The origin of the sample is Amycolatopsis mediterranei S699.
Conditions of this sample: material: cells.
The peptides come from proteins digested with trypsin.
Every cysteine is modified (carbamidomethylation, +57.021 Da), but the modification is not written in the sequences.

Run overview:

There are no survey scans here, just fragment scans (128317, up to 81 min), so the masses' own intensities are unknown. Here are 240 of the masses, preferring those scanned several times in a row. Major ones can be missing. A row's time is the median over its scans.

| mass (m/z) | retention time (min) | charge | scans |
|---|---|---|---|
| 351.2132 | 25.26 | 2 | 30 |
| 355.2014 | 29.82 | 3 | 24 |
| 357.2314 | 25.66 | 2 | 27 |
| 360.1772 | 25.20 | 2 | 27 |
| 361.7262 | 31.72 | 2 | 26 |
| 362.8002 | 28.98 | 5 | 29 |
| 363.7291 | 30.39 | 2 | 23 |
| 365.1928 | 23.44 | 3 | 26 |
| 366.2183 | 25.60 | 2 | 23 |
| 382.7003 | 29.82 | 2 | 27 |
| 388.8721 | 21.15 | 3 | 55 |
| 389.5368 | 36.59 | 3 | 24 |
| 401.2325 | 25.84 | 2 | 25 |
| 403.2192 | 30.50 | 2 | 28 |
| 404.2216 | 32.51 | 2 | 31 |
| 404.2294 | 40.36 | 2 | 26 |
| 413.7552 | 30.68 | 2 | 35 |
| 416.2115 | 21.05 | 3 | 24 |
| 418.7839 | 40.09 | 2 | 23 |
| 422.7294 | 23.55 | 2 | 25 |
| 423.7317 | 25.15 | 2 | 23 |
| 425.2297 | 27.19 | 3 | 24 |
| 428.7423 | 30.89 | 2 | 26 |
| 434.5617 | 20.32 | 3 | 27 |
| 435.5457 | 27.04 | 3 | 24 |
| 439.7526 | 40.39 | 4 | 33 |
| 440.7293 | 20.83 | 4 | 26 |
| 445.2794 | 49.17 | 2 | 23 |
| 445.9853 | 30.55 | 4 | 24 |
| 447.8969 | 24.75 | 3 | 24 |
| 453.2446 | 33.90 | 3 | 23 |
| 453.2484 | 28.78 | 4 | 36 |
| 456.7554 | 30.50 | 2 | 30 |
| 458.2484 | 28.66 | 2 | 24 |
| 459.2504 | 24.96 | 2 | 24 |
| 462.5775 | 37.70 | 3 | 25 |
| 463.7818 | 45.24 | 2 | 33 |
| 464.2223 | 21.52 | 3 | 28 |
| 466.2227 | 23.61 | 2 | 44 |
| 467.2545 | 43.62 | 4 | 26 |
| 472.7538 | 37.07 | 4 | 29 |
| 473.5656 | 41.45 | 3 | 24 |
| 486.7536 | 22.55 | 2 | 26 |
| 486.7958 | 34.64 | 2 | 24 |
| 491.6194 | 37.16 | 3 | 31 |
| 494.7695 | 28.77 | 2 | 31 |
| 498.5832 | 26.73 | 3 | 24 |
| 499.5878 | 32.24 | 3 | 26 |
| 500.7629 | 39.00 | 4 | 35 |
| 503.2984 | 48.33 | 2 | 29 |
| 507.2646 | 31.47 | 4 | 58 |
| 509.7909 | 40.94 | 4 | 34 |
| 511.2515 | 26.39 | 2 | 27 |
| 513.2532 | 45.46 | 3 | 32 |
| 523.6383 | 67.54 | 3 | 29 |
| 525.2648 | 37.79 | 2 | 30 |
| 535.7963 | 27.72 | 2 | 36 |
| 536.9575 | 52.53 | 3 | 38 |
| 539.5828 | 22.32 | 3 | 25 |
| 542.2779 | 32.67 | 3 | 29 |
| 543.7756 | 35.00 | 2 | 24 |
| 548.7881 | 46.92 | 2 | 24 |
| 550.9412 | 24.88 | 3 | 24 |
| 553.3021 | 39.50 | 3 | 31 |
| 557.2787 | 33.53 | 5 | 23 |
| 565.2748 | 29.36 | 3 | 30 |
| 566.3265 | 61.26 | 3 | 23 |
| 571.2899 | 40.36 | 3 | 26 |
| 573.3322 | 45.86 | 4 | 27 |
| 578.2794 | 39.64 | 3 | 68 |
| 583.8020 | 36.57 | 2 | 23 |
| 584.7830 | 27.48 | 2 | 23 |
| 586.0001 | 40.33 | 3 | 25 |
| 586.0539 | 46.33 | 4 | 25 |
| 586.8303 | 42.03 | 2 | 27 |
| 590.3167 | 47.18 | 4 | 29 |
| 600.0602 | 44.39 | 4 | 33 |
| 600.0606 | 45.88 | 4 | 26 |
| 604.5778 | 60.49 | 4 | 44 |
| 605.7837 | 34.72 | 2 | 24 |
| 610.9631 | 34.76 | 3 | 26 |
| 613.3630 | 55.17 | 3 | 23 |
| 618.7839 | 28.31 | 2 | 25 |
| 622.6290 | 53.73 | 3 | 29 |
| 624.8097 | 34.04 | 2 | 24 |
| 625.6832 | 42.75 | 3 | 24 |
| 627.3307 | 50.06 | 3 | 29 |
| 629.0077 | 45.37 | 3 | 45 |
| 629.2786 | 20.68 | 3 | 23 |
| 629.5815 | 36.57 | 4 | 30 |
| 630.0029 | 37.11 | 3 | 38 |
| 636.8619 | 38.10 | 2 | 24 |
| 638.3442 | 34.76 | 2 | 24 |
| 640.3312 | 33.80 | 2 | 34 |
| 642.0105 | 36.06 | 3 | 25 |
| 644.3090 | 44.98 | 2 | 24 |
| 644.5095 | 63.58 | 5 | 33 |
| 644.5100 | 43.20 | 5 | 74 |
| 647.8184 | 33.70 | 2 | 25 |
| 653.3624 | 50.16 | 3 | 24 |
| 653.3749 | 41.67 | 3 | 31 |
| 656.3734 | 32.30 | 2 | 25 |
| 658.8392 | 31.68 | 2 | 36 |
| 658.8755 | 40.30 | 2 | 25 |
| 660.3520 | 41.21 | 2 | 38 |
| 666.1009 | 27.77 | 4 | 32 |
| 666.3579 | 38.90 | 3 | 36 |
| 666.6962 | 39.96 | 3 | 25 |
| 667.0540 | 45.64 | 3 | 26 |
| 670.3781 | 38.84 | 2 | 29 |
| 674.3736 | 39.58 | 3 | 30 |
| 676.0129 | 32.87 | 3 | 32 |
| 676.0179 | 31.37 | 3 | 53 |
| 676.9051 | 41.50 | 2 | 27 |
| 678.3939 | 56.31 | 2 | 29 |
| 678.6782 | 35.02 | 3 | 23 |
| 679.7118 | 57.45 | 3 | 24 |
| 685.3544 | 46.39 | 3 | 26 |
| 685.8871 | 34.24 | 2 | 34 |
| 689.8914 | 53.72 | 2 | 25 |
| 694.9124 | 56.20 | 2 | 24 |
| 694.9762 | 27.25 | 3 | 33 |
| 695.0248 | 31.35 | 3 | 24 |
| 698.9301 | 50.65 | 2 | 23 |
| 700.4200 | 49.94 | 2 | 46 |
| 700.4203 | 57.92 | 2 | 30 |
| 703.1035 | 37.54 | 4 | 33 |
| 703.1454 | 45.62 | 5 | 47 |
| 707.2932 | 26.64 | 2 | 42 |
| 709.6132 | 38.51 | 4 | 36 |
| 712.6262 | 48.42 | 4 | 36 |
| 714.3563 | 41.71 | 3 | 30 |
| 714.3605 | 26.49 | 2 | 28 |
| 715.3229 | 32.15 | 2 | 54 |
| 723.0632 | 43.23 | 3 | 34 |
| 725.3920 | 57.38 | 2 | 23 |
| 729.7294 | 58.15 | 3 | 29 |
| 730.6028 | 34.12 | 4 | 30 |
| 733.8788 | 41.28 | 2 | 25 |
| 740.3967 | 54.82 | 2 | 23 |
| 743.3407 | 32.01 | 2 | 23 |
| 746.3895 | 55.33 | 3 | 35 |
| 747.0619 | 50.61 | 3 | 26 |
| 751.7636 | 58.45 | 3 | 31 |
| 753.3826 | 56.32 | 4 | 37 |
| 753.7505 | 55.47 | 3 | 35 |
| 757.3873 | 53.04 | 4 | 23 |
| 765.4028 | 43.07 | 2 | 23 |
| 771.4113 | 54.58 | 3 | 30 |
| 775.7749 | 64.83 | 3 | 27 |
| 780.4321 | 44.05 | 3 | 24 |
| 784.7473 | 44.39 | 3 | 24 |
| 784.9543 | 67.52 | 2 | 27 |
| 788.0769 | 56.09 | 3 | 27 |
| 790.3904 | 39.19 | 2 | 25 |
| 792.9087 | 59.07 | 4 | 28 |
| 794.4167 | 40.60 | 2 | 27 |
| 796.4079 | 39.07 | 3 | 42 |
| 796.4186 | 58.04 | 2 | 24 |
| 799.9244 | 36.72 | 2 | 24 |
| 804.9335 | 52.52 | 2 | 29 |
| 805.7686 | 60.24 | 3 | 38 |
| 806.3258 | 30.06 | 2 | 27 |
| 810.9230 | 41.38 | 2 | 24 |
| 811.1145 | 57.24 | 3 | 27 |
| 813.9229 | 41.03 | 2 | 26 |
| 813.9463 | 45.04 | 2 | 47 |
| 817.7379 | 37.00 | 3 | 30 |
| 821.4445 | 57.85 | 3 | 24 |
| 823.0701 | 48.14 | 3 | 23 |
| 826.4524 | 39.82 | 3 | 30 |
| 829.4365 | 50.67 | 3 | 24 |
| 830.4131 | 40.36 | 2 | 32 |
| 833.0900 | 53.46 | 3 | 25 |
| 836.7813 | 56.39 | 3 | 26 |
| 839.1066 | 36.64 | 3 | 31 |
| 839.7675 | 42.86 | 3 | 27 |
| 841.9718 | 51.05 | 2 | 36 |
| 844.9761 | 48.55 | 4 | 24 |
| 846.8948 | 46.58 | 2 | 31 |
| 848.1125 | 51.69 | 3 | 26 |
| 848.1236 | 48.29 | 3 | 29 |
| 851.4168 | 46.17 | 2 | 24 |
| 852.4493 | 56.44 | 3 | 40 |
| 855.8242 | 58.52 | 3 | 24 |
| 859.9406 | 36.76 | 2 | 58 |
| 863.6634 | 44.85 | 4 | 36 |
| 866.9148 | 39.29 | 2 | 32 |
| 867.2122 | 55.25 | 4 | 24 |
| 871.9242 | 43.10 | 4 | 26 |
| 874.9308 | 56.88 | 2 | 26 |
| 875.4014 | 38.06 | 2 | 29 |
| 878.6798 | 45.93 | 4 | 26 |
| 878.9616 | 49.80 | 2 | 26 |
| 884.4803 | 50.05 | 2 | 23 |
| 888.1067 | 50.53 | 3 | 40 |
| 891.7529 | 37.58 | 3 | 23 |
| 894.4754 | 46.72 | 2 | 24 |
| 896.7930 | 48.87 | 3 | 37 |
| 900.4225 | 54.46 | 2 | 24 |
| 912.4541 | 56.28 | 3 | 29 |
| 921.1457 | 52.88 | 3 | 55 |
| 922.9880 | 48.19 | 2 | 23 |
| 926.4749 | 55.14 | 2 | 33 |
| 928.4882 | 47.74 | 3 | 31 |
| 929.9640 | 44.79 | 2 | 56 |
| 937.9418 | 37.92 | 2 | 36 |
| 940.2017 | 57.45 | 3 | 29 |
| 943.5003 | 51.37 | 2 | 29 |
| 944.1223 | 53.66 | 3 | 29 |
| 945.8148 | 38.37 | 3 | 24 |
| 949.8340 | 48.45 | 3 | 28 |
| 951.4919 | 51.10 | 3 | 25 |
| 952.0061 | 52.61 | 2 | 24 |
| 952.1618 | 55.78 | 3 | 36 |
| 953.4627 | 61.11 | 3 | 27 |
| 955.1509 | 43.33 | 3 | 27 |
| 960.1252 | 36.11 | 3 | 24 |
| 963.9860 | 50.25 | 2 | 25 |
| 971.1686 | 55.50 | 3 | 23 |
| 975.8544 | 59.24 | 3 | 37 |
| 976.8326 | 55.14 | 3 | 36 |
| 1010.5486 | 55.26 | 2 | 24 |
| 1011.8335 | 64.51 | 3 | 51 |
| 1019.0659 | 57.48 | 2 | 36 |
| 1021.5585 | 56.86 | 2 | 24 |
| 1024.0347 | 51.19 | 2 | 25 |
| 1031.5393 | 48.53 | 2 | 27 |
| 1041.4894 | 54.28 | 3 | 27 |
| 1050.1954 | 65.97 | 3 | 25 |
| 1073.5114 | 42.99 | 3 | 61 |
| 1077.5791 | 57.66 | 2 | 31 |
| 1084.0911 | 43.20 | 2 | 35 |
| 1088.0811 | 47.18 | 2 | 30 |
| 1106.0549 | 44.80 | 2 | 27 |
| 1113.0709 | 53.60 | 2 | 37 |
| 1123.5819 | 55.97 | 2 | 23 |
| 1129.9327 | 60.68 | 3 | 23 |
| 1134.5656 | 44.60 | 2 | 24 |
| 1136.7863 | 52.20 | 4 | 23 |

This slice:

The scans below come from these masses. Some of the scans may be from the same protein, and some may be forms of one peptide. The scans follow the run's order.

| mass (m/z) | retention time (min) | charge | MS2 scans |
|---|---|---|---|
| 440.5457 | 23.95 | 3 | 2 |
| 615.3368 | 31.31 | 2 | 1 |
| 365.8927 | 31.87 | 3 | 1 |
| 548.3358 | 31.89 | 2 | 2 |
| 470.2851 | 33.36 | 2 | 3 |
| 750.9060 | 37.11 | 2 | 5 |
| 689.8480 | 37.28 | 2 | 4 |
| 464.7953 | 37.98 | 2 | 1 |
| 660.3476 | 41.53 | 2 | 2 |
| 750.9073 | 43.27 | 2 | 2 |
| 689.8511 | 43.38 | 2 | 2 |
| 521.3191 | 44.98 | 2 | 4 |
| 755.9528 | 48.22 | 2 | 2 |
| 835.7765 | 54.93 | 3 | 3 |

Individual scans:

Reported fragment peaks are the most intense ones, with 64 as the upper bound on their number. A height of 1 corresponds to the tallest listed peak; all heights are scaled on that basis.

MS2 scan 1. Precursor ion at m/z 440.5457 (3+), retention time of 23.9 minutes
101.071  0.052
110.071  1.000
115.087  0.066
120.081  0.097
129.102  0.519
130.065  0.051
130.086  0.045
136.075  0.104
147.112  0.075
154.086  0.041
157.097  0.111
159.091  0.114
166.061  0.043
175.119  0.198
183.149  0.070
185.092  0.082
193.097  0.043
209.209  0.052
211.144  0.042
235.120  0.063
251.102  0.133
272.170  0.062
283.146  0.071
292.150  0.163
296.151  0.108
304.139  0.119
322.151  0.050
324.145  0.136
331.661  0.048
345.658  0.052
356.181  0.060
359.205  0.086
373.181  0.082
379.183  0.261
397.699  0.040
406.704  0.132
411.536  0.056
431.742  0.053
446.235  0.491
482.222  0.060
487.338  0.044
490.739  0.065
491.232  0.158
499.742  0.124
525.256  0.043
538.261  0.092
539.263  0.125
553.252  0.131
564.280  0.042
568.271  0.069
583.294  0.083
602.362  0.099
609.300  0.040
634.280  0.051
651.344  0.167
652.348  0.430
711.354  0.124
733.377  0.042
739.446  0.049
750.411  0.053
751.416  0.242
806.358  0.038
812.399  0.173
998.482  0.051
Proposed sequence: SPHWTGAHSSPR
Certainty: near certain
Competing matches: n/a
Protein: Beta-lactamase class C (RAM_13845, A0A9R0NV99)
Peak annotations: 110.071 = imm H, 157.097 = a2, 159.091 = imm W, 175.119 = y1, 185.092 = b2, 235.120 = internal PH, 272.170 = y2, 283.146 = y5-H2O^2, 292.150 = y5^2, 296.151 = internal HW-CO, 304.139 = b3-H2O, 322.151 = b3, 324.145 = internal HW, 356.181 = y7^2, 359.205 = y3, 379.183 = y10^3, 397.699 = y8-H2O^2, 406.704 = y8^2, 411.536 = y11^3, 446.235 = y4, 490.739 = y9-H2O^2, 491.232 = y9-NH3^2, 499.742 = y9^2, 568.271 = y10^2, 583.294 = y5, 711.354 = y7, 812.399 = y8, 998.482 = y9

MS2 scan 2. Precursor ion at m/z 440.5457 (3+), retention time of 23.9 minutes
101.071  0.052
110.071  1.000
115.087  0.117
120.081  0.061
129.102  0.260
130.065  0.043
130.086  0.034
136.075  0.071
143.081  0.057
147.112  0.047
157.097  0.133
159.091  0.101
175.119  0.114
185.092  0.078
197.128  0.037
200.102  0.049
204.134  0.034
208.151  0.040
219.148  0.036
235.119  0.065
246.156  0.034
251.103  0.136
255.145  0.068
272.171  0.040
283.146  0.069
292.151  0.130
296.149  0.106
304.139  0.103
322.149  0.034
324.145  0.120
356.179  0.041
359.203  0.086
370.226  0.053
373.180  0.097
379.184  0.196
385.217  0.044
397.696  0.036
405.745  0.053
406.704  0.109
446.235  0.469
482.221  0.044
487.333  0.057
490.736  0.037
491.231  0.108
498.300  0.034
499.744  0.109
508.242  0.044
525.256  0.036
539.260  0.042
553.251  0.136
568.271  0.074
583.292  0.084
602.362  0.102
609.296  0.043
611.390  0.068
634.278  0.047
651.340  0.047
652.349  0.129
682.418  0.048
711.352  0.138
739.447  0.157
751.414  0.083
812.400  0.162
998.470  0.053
The same precursor as scan 1 and at about the same time. Shared peaks include scan 1's y7, y7^2, y8, y8^2, y9, y9^2, y10^2 and y10^3.
Proposed sequence: SPHWTGAHSSPR
Certainty: near certain
Competing matches: n/a
Protein: Beta-lactamase class C (RAM_13845, A0A9R0NV99)
Peak annotations: 110.071 = imm H, 157.097 = a2, 159.091 = imm W, 175.119 = y1, 185.092 = b2, 235.119 = internal PH, 255.145 = y2-NH3, 272.171 = y2, 283.146 = y5-H2O^2, 292.151 = y5^2, 296.149 = internal HW-CO, 304.139 = b3-H2O, 322.149 = b3, 324.145 = internal HW, 356.179 = y7^2, 359.203 = y3, 379.184 = y10^3, 397.696 = y8-H2O^2, 406.704 = y8^2, 446.235 = y4, 490.736 = y9-H2O^2, 491.231 = y9-NH3^2, 499.744 = y9^2, 568.271 = y10^2, 583.292 = y5, 711.352 = y7, 812.400 = y8, 998.470 = y9

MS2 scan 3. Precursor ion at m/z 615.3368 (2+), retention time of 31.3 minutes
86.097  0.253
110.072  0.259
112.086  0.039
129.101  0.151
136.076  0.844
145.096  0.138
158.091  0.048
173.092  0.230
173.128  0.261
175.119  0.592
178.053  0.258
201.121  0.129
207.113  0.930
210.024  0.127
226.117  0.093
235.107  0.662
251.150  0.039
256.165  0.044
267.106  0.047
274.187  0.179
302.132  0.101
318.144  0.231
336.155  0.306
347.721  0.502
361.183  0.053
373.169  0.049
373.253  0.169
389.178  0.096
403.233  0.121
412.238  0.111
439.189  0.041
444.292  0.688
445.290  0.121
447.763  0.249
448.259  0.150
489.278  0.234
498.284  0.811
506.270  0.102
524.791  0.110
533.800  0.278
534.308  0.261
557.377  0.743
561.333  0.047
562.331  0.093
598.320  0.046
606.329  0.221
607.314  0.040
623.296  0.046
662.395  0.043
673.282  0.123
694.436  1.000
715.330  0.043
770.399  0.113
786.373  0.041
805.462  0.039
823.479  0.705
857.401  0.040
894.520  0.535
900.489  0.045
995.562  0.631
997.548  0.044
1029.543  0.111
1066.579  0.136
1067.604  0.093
Proposed sequence: YATAEHLAVVR
Certainty: near certain
Competing matches: n/a
Protein: Pyrroline-5-carboxylate reductase (proC, A0A9R0U5X6)
Peak annotations: 86.097 = imm L/I, 110.072 = imm H, 112.086 = imm R-NH3, 136.076 = imm Y, 145.096 = internal AT-CO, 158.091 = y1-NH3, 173.092 = internal AT, 175.119 = y1, 207.113 = a2, 235.107 = b2, 251.150 = internal HL, 267.106 = internal EH, 274.187 = y2, 302.132 = internal TAE, 318.144 = b3-H2O, 336.155 = b3, 347.721 = y6^2, 373.169 = internal ATAE, 373.253 = y3, 389.178 = b4-H2O, 403.233 = y7-H2O^2, 412.238 = y7^2, 444.292 = y4, 447.763 = y8^2, 489.278 = y9-H2O^2, 498.284 = y9^2, 524.791 = y10-H2O^2, 533.800 = y10^2, 557.377 = y5, 606.329 = p-H2O^2, 694.436 = y6, 786.373 = b7, 805.462 = y7-H2O, 823.479 = y7, 894.520 = y8, 995.562 = y9

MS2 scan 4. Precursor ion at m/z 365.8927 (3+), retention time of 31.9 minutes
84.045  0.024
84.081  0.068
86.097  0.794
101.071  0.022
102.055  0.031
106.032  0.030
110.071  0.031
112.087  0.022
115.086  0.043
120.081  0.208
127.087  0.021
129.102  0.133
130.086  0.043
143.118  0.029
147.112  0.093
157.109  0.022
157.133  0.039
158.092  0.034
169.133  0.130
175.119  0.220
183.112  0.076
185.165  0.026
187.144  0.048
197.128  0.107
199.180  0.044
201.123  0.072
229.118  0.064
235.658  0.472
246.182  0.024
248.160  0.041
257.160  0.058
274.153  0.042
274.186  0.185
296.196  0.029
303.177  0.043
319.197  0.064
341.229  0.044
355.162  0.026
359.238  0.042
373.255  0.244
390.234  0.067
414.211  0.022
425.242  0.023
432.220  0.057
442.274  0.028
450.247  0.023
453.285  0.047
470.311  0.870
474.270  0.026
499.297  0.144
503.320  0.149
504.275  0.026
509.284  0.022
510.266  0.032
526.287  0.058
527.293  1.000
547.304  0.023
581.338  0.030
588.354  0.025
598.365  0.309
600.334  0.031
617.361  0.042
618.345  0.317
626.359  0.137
Proposed sequence: RLAEGVPVVR
Certainty: near certain
Competing matches: n/a
Protein: Pyrroline-5-carboxylate reductase (proC, A0A9R0U5X6)
Peak annotations: 84.045 = imm E-H2O, 86.097 = imm L/I, 102.055 = imm E, 112.087 = imm R-NH3, 127.087 = b2-NH3^2, 157.109 = y1-H2O, 158.092 = y1-NH3, 169.133 = internal VP-CO, 175.119 = y1, 197.128 = internal VP, 235.658 = y4^2, 257.160 = y2-NH3, 274.186 = y2, 296.196 = internal VPV, 341.229 = b3, 373.255 = y3, 453.285 = y4-NH3, 470.311 = y4, 499.297 = a5, 509.284 = b5-H2O, 510.266 = b5-NH3, 527.293 = b5, 598.365 = a6, 626.359 = b6

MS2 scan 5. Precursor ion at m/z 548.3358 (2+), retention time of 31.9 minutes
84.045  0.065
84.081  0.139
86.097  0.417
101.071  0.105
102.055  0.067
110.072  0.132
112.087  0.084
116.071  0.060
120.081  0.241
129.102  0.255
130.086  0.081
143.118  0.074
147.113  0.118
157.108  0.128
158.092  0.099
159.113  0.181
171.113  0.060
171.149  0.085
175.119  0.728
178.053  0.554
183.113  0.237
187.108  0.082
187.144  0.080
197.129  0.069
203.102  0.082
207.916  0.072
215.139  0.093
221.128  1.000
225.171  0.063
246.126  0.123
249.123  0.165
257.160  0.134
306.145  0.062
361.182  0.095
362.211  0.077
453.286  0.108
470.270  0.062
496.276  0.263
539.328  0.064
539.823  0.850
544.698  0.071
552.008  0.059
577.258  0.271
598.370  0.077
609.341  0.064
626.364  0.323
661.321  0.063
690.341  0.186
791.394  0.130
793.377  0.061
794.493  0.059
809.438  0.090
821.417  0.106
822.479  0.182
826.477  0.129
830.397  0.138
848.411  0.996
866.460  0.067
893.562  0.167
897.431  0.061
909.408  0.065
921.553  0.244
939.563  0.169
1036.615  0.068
Proposed sequence: RLAEGVPVVR
Certainty: near certain
Competing matches: n/a
Protein: Pyrroline-5-carboxylate reductase (proC, A0A9R0U5X6)
Peak annotations: 84.045 = imm E-H2O, 86.097 = imm L/I, 102.055 = imm E, 112.087 = imm R-NH3, 157.108 = y1-H2O, 158.092 = y1-NH3, 175.119 = y1, 257.160 = y2-NH3, 362.211 = b7^2, 453.286 = y4-NH3, 470.270 = b4, 539.328 = p-H2O^2, 539.823 = p-NH3^2, 598.370 = a6, 609.341 = b6-NH3, 626.364 = b6, 794.493 = a8, 822.479 = b8, 826.477 = y8, 893.562 = a9, 921.553 = b9, 939.563 = y9
Probably mixed in: TFGTLSEGER/2 at m/z 548.77, with 249.123 = b2, 306.145 = b3, 361.182 = y3, 577.258 = y5, 690.341 = y6, 791.394 = y7, 793.377 = b8, 848.411 = y8

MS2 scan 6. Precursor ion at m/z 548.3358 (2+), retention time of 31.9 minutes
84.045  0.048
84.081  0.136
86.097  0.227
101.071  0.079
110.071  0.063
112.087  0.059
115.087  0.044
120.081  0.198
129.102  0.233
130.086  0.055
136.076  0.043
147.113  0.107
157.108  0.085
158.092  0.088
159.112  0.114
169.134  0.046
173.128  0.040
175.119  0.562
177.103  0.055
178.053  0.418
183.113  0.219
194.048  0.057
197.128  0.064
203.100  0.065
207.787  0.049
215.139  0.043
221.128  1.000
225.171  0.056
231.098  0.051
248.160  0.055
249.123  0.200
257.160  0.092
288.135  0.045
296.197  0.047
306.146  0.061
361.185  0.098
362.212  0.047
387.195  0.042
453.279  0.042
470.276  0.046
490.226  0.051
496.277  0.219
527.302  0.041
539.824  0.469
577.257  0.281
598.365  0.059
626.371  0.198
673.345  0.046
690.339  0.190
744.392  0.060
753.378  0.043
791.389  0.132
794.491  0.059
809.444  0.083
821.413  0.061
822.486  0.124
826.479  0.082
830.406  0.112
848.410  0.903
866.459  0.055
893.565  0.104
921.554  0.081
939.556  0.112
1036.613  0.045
The same precursor as scan 5 and at about the same time. Shared peaks include scan 5's b4, b6, b7^2, b8, b9, y1, y8 and y9.
Proposed sequence: RLAEGVPVVR
Certainty: near certain
Competing matches: n/a
Protein: Pyrroline-5-carboxylate reductase (proC, A0A9R0U5X6)
Peak annotations: 84.045 = imm E-H2O, 86.097 = imm L/I, 112.087 = imm R-NH3, 157.108 = y1-H2O, 158.092 = y1-NH3, 175.119 = y1, 257.160 = y2-NH3, 296.197 = internal VPV, 362.212 = b7^2, 453.279 = y4-NH3, 470.276 = b4, 527.302 = b5, 539.824 = p-NH3^2, 598.365 = a6, 626.371 = b6, 794.491 = a8, 809.444 = y8-NH3, 822.486 = b8, 826.479 = y8, 893.565 = a9, 921.554 = b9, 939.556 = y9
Probably mixed in: TFGTLSEGER/2 at m/z 548.77, with 249.123 = b2, 306.146 = b3, 361.185 = y3, 490.226 = y4, 577.257 = y5, 690.339 = y6, 791.389 = y7, 848.410 = y8

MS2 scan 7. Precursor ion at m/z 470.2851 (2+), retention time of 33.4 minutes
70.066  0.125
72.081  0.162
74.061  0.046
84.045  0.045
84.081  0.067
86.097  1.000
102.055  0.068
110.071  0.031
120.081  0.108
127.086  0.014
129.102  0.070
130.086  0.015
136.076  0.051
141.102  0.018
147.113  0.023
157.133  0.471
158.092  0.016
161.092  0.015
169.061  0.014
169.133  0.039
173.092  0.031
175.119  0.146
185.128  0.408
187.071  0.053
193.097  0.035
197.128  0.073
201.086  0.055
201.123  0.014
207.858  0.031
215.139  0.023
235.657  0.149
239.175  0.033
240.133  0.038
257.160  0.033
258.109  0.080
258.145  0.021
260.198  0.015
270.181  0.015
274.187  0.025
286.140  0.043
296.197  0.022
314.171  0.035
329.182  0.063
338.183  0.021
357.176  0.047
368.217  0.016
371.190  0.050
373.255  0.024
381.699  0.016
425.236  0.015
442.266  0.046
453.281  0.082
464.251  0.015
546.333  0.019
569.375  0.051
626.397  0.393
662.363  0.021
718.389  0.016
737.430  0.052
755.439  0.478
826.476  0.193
Relative to scan 4, the neutral mass is about 156.10 Da lighter. Shared peaks include that scan's y1, y2, y3 and y4^2. Shifted by that mass: scan 4's b3 to 185.128 (b2 here), b5 to 371.190 (b4 here).
Proposed sequence: LAEGVPVVR
Certainty: near certain
Competing matches: n/a
Protein: Pyrroline-5-carboxylate reductase (proC, A0A9R0U5X6)
Peak annotations: 70.066 = imm P, 72.081 = imm V, 84.045 = imm E-H2O, 86.097 = imm L/I, 102.055 = imm E, 157.133 = a2, 158.092 = y1-NH3, 169.061 = internal EG-H2O, 169.133 = internal VP-CO, 173.092 = internal AE-CO, 175.119 = y1, 185.128 = b2, 187.071 = internal EG, 197.128 = internal VP, 201.086 = internal AE, 235.657 = y4^2, 257.160 = y2-NH3, 258.109 = internal AEG, 274.187 = y2, 286.140 = internal EGV, 296.197 = internal VPV, 314.171 = b3, 357.176 = internal AEGV, 371.190 = b4, 373.255 = y3, 453.281 = y4-NH3, 569.375 = y5, 626.397 = y6, 737.430 = y7-H2O, 755.439 = y7, 826.476 = y8

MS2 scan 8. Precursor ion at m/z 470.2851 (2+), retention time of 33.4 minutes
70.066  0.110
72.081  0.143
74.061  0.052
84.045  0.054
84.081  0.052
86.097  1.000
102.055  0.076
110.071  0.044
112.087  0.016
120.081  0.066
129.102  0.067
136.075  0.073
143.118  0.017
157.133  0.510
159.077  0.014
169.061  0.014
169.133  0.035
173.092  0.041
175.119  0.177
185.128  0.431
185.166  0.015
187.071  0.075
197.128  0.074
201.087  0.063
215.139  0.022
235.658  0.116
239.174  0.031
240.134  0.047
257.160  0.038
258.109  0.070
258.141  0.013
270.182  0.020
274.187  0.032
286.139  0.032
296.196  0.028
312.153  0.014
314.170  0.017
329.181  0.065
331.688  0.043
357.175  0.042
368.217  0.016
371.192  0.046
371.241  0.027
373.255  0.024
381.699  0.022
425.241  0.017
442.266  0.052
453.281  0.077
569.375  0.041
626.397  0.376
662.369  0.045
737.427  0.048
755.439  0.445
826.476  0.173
The same precursor as scan 7 and at about the same time. Shared peaks include that scan's y1, y2, y3, y4^2, y5, y6, y7 and y8.
Proposed sequence: LAEGVPVVR
Certainty: near certain
Competing matches: n/a
Protein: Pyrroline-5-carboxylate reductase (proC, A0A9R0U5X6)
Peak annotations: 70.066 = imm P, 72.081 = imm V, 84.045 = imm E-H2O, 86.097 = imm L/I, 102.055 = imm E, 112.087 = imm R-NH3, 157.133 = a2, 159.077 = internal EG-CO, 169.061 = internal EG-H2O, 169.133 = internal VP-CO, 173.092 = internal AE-CO, 175.119 = y1, 185.128 = b2, 187.071 = internal EG, 197.128 = internal VP, 201.087 = internal AE, 235.658 = y4^2, 257.160 = y2-NH3, 258.109 = internal AEG, 274.187 = y2, 286.139 = internal EGV, 296.196 = internal VPV, 314.170 = b3, 357.175 = internal AEGV, 371.192 = b4, 373.255 = y3, 453.281 = y4-NH3, 569.375 = y5, 626.397 = y6, 737.427 = y7-H2O, 755.439 = y7, 826.476 = y8

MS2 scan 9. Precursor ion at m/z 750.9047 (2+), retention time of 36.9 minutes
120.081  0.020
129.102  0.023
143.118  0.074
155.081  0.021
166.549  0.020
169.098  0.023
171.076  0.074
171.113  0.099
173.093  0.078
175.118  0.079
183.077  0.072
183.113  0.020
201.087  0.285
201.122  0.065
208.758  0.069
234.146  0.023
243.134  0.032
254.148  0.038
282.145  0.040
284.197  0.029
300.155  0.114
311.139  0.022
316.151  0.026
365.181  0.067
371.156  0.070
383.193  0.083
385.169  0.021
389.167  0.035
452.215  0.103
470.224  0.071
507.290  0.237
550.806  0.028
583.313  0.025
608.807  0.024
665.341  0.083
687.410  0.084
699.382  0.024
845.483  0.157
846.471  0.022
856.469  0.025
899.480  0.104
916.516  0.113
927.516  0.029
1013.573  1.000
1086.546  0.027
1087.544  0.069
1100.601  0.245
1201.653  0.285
Proposed sequence: EAVTSPAGTTINAIR
Certainty: near certain
Competing matches: n/a
Protein: Pyrroline-5-carboxylate reductase (proC, A0A9R0U5X6)
Peak annotations: 143.118 = internal AV-CO, 169.098 = internal PA, 171.113 = internal AV, 173.093 = a2, 175.118 = y1, 183.077 = b2-H2O, 183.113 = internal VT-H2O, 201.087 = b2, 201.122 = internal VT, 282.145 = b3-H2O, 300.155 = b3, 383.193 = b4-H2O, 470.224 = b5-H2O, 507.290 = y10^2, 550.806 = y11^2, 687.410 = y6, 845.483 = y8, 916.516 = y9, 1013.573 = y10, 1100.601 = y11, 1201.653 = y12

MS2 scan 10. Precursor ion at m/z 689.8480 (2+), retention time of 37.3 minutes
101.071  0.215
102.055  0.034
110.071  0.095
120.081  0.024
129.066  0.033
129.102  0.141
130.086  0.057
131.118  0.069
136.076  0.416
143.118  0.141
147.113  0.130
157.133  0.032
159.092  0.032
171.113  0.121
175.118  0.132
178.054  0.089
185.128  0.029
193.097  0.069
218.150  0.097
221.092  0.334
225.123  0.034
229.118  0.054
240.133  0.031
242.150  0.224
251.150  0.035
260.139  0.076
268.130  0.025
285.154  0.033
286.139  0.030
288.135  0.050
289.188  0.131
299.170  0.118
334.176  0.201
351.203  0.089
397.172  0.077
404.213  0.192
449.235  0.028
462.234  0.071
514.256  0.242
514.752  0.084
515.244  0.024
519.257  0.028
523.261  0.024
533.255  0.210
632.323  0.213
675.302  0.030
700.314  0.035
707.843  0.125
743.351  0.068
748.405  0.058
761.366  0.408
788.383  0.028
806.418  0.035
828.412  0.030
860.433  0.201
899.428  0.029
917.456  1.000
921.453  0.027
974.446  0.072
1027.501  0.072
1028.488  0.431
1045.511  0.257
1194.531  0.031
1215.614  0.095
Proposed sequence: YGIQGVEVEDAAK
Certainty: near certain
Competing matches: n/a
Protein: Pyrroline-5-carboxylate reductase (proC, A0A9R0U5X6)
Peak annotations: 101.071 = imm Q, 102.055 = imm E, 129.102 = y1-H2O, 130.086 = y1-NH3, 136.076 = imm Y, 143.118 = internal GI-CO, 147.113 = y1, 171.113 = internal GI, 193.097 = a2, 218.150 = y2, 221.092 = b2, 229.118 = internal VE, 268.130 = internal GVE-H2O, 285.154 = internal QGV, 286.139 = internal GVE, 289.188 = y3, 299.170 = internal GIQ, 334.176 = b3, 404.213 = y4, 462.234 = b4, 514.256 = y10-H2O^2, 514.752 = y10-NH3^2, 515.244 = y5-H2O, 519.257 = b5, 523.261 = y10^2, 533.255 = y5, 632.323 = y6, 743.351 = y7-H2O, 761.366 = y7, 860.433 = y8, 917.456 = y9, 1027.501 = y10-H2O, 1028.488 = y10-NH3, 1045.511 = y10, 1215.614 = y12
Probably mixed in: ALGYGELDAEANR/2 at m/z 689.83, with 175.118 = y1, 185.128 = b2, 242.150 = b3, 675.302 = y6, 788.383 = y7, 974.446 = y9, 1194.531 = y11

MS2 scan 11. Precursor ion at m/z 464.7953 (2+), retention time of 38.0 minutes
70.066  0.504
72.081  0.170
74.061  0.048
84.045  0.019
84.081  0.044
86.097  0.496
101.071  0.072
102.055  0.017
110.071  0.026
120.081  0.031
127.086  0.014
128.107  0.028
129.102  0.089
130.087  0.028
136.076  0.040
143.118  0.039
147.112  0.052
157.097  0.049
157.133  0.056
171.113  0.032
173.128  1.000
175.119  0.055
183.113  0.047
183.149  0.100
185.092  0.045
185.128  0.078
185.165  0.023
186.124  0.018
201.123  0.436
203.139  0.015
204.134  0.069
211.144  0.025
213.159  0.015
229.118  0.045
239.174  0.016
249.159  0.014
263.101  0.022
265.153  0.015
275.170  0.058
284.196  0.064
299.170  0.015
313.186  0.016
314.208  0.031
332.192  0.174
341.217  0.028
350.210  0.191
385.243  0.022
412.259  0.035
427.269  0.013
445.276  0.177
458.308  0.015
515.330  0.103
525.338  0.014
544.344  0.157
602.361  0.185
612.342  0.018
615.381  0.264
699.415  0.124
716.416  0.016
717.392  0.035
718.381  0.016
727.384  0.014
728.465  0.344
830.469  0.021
Proposed sequence: TVIAVLGAGK
Certainty: near certain
Competing matches: n/a
Protein: Pyrroline-5-carboxylate reductase (proC, A0A9R0U5X6)
Peak annotations: 72.081 = imm V, 74.061 = a1, 84.081 = imm K-NH3, 86.097 = imm L/I, 129.102 = y1-H2O, 130.087 = y1-NH3, 143.118 = internal AV-CO, 147.112 = y1, 157.133 = internal IA-CO, 171.113 = internal AV, 173.128 = a2, 183.113 = b2-H2O, 185.128 = internal IA, 185.165 = internal VI-CO, 186.124 = y2-H2O, 201.123 = b2, 204.134 = y2, 213.159 = internal VI, 275.170 = y3, 284.196 = internal VIA, 299.170 = internal LGAG, 314.208 = b3, 332.192 = y4, 341.217 = internal AVLG, 385.243 = b4, 445.276 = y5, 544.344 = y6, 615.381 = y7, 728.465 = y8
Probably mixed in: LDPSGGLLR/2 at m/z 464.27, with 175.119 = y1, 229.118 = b2, 458.308 = y4, 515.330 = y5, 602.361 = y6, 699.415 = y7

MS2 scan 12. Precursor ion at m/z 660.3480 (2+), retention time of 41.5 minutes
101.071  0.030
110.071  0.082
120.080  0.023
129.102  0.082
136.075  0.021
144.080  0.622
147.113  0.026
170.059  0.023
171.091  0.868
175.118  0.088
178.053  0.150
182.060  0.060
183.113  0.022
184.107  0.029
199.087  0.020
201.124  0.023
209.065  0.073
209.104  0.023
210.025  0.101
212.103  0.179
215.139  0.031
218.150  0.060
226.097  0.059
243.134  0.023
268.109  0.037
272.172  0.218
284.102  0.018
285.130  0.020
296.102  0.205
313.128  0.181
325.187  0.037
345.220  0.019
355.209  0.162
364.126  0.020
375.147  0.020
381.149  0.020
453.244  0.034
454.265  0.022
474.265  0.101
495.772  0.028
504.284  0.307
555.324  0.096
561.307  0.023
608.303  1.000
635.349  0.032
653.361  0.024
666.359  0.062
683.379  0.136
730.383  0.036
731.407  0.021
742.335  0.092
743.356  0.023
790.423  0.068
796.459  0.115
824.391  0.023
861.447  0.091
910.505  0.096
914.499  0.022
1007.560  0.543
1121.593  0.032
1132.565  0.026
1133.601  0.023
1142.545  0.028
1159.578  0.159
Proposed sequence: no confident match

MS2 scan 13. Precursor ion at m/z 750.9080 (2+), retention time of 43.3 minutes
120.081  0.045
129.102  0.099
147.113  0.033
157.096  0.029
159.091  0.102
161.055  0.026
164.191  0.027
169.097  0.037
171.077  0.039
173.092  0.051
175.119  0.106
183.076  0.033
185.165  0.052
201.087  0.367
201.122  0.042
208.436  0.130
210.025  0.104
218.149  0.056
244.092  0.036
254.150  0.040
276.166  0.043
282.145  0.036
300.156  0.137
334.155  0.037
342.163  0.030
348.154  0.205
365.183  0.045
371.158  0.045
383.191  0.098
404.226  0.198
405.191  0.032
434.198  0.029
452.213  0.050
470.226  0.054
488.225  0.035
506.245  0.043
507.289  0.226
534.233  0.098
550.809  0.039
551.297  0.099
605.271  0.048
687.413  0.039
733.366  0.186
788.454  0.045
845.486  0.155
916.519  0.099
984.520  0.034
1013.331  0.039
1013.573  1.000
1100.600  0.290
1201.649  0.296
Same precursor as scan 9, but 6 min later. Recurring here: scan 9's y6, y8, y9, y10, y10^2, y11, y11^2 and y12.
Proposed sequence: EAVTSPAGTTINAIR
Certainty: near certain
Competing matches: n/a
Protein: Pyrroline-5-carboxylate reductase (proC, A0A9R0U5X6)
Peak annotations: 169.097 = internal PA, 173.092 = a2, 175.119 = y1, 183.076 = b2-H2O, 201.087 = b2, 201.122 = internal VT, 282.145 = b3-H2O, 300.156 = b3, 383.191 = b4-H2O, 470.226 = b5-H2O, 507.289 = y10^2, 550.809 = y11^2, 687.413 = y6, 788.454 = y7, 845.486 = y8, 916.519 = y9, 1013.573 = y10, 1100.600 = y11, 1201.649 = y12

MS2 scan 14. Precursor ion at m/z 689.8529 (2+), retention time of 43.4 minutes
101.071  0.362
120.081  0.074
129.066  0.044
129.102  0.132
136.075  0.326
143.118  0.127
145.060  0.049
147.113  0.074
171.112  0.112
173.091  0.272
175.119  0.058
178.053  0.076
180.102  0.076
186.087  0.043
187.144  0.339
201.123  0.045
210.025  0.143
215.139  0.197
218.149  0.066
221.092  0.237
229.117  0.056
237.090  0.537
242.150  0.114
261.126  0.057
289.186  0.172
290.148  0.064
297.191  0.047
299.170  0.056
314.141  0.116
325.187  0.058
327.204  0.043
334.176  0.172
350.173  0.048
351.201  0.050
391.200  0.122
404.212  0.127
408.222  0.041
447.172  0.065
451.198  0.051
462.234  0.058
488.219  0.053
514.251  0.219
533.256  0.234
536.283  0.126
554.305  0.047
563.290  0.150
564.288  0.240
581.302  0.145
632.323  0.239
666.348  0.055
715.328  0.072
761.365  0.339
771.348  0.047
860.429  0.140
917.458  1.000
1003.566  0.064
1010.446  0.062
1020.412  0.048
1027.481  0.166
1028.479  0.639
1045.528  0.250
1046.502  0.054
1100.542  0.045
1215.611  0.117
The same precursor as scan 10, but 6 min later. Recurring here: that scan's y3, y4, y5, y6, y7, y8, y9 and y12.
Proposed sequence: YGIQGVEVEDAAK
Certainty: very likely
Competing matches: n/a
Protein: Pyrroline-5-carboxylate reductase (proC, A0A9R0U5X6)
Peak annotations: 101.071 = imm Q, 129.102 = y1-H2O, 136.075 = imm Y, 143.118 = internal GI-CO, 147.113 = y1, 171.112 = internal GI, 186.087 = internal QG, 201.123 = y2-NH3, 218.149 = y2, 221.092 = b2, 229.117 = internal VE, 242.150 = internal IQ, 289.186 = y3, 299.170 = internal GIQ, 334.176 = b3, 404.212 = y4, 462.234 = b4, 514.251 = y10-H2O^2, 533.256 = y5, 632.323 = y6, 761.365 = y7, 860.429 = y8, 917.458 = y9, 1028.479 = y10-NH3, 1215.611 = y12

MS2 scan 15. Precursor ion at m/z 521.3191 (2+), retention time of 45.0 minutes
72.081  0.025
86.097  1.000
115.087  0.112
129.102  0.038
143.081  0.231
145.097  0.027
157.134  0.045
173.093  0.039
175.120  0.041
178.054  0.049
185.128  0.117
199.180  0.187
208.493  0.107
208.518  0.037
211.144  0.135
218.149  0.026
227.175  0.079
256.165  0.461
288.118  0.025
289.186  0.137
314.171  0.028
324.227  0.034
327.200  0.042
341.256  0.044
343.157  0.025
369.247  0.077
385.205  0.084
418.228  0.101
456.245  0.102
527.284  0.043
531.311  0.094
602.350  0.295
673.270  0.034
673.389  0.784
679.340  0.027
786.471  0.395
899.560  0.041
Proposed sequence: AALLAAIEAAK
Certainty: near certain
Competing matches: n/a
Protein: Pyrroline-5-carboxylate reductase (proC, A0A9R0U5X6)
Peak annotations: 86.097 = imm L/I, 115.087 = a2, 129.102 = y1-H2O, 143.081 = b2, 157.134 = internal AL-CO, 185.128 = internal AL, 199.180 = internal LL-CO, 218.149 = y2, 227.175 = internal LL, 256.165 = b3, 289.186 = y3, 314.171 = internal AIE, 341.256 = a4, 369.247 = b4, 385.205 = internal AAIE, 418.228 = y4, 531.311 = y5, 602.350 = y6, 673.389 = y7, 786.471 = y8, 899.560 = y9

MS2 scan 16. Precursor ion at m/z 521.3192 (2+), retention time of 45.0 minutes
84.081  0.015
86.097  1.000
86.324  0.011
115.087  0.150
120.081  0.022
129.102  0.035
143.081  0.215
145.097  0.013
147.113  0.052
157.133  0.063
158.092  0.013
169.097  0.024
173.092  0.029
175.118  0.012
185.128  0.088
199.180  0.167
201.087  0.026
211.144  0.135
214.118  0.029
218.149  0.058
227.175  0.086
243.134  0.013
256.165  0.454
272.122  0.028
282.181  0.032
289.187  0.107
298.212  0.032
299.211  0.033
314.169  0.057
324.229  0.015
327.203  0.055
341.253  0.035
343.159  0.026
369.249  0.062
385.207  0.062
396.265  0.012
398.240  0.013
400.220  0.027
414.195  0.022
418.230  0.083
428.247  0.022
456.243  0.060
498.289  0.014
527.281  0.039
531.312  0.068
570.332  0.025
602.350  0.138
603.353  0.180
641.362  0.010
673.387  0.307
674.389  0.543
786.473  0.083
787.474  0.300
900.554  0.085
Same precursor as scan 15 and at about the same time. Shared peaks include scan 15's b4, y2, y3, y4, y5, y6, y7 and y8.
Proposed sequence: AALLAAIEAAK
Certainty: near certain
Competing matches: n/a
Protein: Pyrroline-5-carboxylate reductase (proC, A0A9R0U5X6)
Peak annotations: 84.081 = imm K-NH3, 86.097 = imm L/I, 115.087 = a2, 129.102 = y1-H2O, 143.081 = b2, 147.113 = y1, 157.133 = internal AL-CO, 173.092 = internal EA-CO, 185.128 = internal AL, 199.180 = internal LL-CO, 201.087 = internal EA, 218.149 = y2, 227.175 = internal LL, 243.134 = internal IE, 256.165 = b3, 272.122 = internal EAA, 289.187 = y3, 298.212 = internal ALL, 314.169 = internal AIE, 341.253 = a4, 369.249 = b4, 385.207 = internal AAIE, 400.220 = y4-H2O, 418.230 = y4, 531.312 = y5, 602.350 = y6, 673.387 = y7, 786.473 = y8

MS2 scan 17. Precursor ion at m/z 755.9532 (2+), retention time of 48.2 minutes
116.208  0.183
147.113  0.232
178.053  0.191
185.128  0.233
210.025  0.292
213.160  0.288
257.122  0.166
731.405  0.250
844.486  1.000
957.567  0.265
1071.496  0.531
Proposed sequence: ALAGQLIIQSAVGAAK
Certainty: very likely
Competing matches: n/a
Protein: Pyrroline-5-carboxylate reductase (proC, A0A9R0U5X6)
Peak annotations: 147.113 = y1, 185.128 = b2, 257.122 = internal AGQ, 731.405 = y8, 844.486 = y9, 957.567 = y10

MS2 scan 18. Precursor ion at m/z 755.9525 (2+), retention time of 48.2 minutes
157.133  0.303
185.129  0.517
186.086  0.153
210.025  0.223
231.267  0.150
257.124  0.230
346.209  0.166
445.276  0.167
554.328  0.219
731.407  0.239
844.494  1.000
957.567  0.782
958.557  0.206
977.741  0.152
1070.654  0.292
The same precursor as scan 17 and at about the same time. Recurring here: scan 17's b2, y8, y9 and y10.
Proposed sequence: ALAGQLIIQSAVGAAK
Certainty: very likely
Competing matches: n/a
Protein: Pyrroline-5-carboxylate reductase (proC, A0A9R0U5X6)
Peak annotations: 157.133 = a2, 185.129 = b2, 186.086 = internal GQ, 257.124 = internal AGQ, 346.209 = y4, 445.276 = y5, 554.328 = b6, 731.407 = y8, 844.494 = y9, 957.567 = y10, 1070.654 = y11

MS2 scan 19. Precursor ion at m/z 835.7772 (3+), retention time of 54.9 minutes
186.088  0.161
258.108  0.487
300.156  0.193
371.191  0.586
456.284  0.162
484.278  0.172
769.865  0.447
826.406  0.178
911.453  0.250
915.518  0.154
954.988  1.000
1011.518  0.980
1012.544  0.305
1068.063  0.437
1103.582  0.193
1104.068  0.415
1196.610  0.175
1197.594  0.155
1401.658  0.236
Proposed sequence: IGEALLSGLLHGGHEAGDLLFTER
Certainty: very likely
Competing matches: n/a
Protein: Pyrroline-5-carboxylate reductase (proC, A0A9R0U5X6)
Peak annotations: 258.108 = internal GEA, 300.156 = b3, 371.191 = b4, 484.278 = b5, 769.865 = y14^2, 826.406 = y15^2, 911.453 = y17^2, 954.988 = y18^2, 1011.518 = y19^2, 1068.063 = y20^2, 1103.582 = y21^2, 1196.610 = y23^2, 1401.658 = y13

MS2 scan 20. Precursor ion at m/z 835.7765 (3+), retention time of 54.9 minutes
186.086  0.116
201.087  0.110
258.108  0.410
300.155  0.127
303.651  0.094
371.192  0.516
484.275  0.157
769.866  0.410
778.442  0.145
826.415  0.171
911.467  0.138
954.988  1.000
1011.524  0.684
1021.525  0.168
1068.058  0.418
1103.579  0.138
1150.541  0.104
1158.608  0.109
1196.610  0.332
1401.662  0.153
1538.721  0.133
The same precursor as scan 19 and at about the same time. The peaks in common include scan 19's y14^2, y15^2, y17^2, y18^2, y19^2, y20^2, y21^2 and y23^2.
Proposed sequence: IGEALLSGLLHGGHEAGDLLFTER
Certainty: very likely
Competing matches: n/a
Protein: Pyrroline-5-carboxylate reductase (proC, A0A9R0U5X6)
Peak annotations: 201.087 = internal EA, 258.108 = internal GEA, 300.155 = b3, 371.192 = b4, 484.275 = b5, 769.866 = y14^2, 778.442 = y6, 826.415 = y15^2, 911.467 = y17^2, 954.988 = y18^2, 1011.524 = y19^2, 1021.525 = y9, 1068.058 = y20^2, 1103.579 = y21^2, 1196.610 = y23^2, 1401.662 = y13, 1538.721 = y14

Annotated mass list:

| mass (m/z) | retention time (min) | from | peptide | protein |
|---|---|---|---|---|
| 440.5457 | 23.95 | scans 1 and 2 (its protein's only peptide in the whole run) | SPHWTGAHSSPR | Beta-lactamase class C (A0A9R0NV99) (rests on one peptide) |
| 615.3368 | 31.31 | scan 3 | YATAEHLAVVR | proC |
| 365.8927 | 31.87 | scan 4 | RLAEGVPVVR | proC |
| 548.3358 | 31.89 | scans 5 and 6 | RLAEGVPVVR | proC |
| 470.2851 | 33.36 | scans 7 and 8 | LAEGVPVVR | proC |
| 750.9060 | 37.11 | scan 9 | EAVTSPAGTTINAIR | proC |
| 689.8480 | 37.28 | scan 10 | YGIQGVEVEDAAK | proC |
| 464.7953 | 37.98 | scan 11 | TVIAVLGAGK | proC |
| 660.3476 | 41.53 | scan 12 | unlabelled | - |
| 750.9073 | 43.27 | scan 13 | EAVTSPAGTTINAIR | proC |
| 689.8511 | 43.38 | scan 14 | YGIQGVEVEDAAK | proC |
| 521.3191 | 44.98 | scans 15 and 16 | AALLAAIEAAK | proC |
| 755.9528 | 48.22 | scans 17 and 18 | ALAGQLIIQSAVGAAK | proC |
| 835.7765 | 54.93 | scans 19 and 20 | IGEALLSGLLHGGHEAGDLLFTER | proC |

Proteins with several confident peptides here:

- Scans 3, 4, 5, 6, 7, 8, 9, 10, 11, 13, 14, 15, 16, 17, 18, 19 and 20: 9 peptides of Pyrroline-5-carboxylate reductase (proC, A0A9R0U5X6). These scans cover residues 2-35, 47-59, 105-114, 135-145, 195-210, 224-238 and 247-257 of its 270 residues.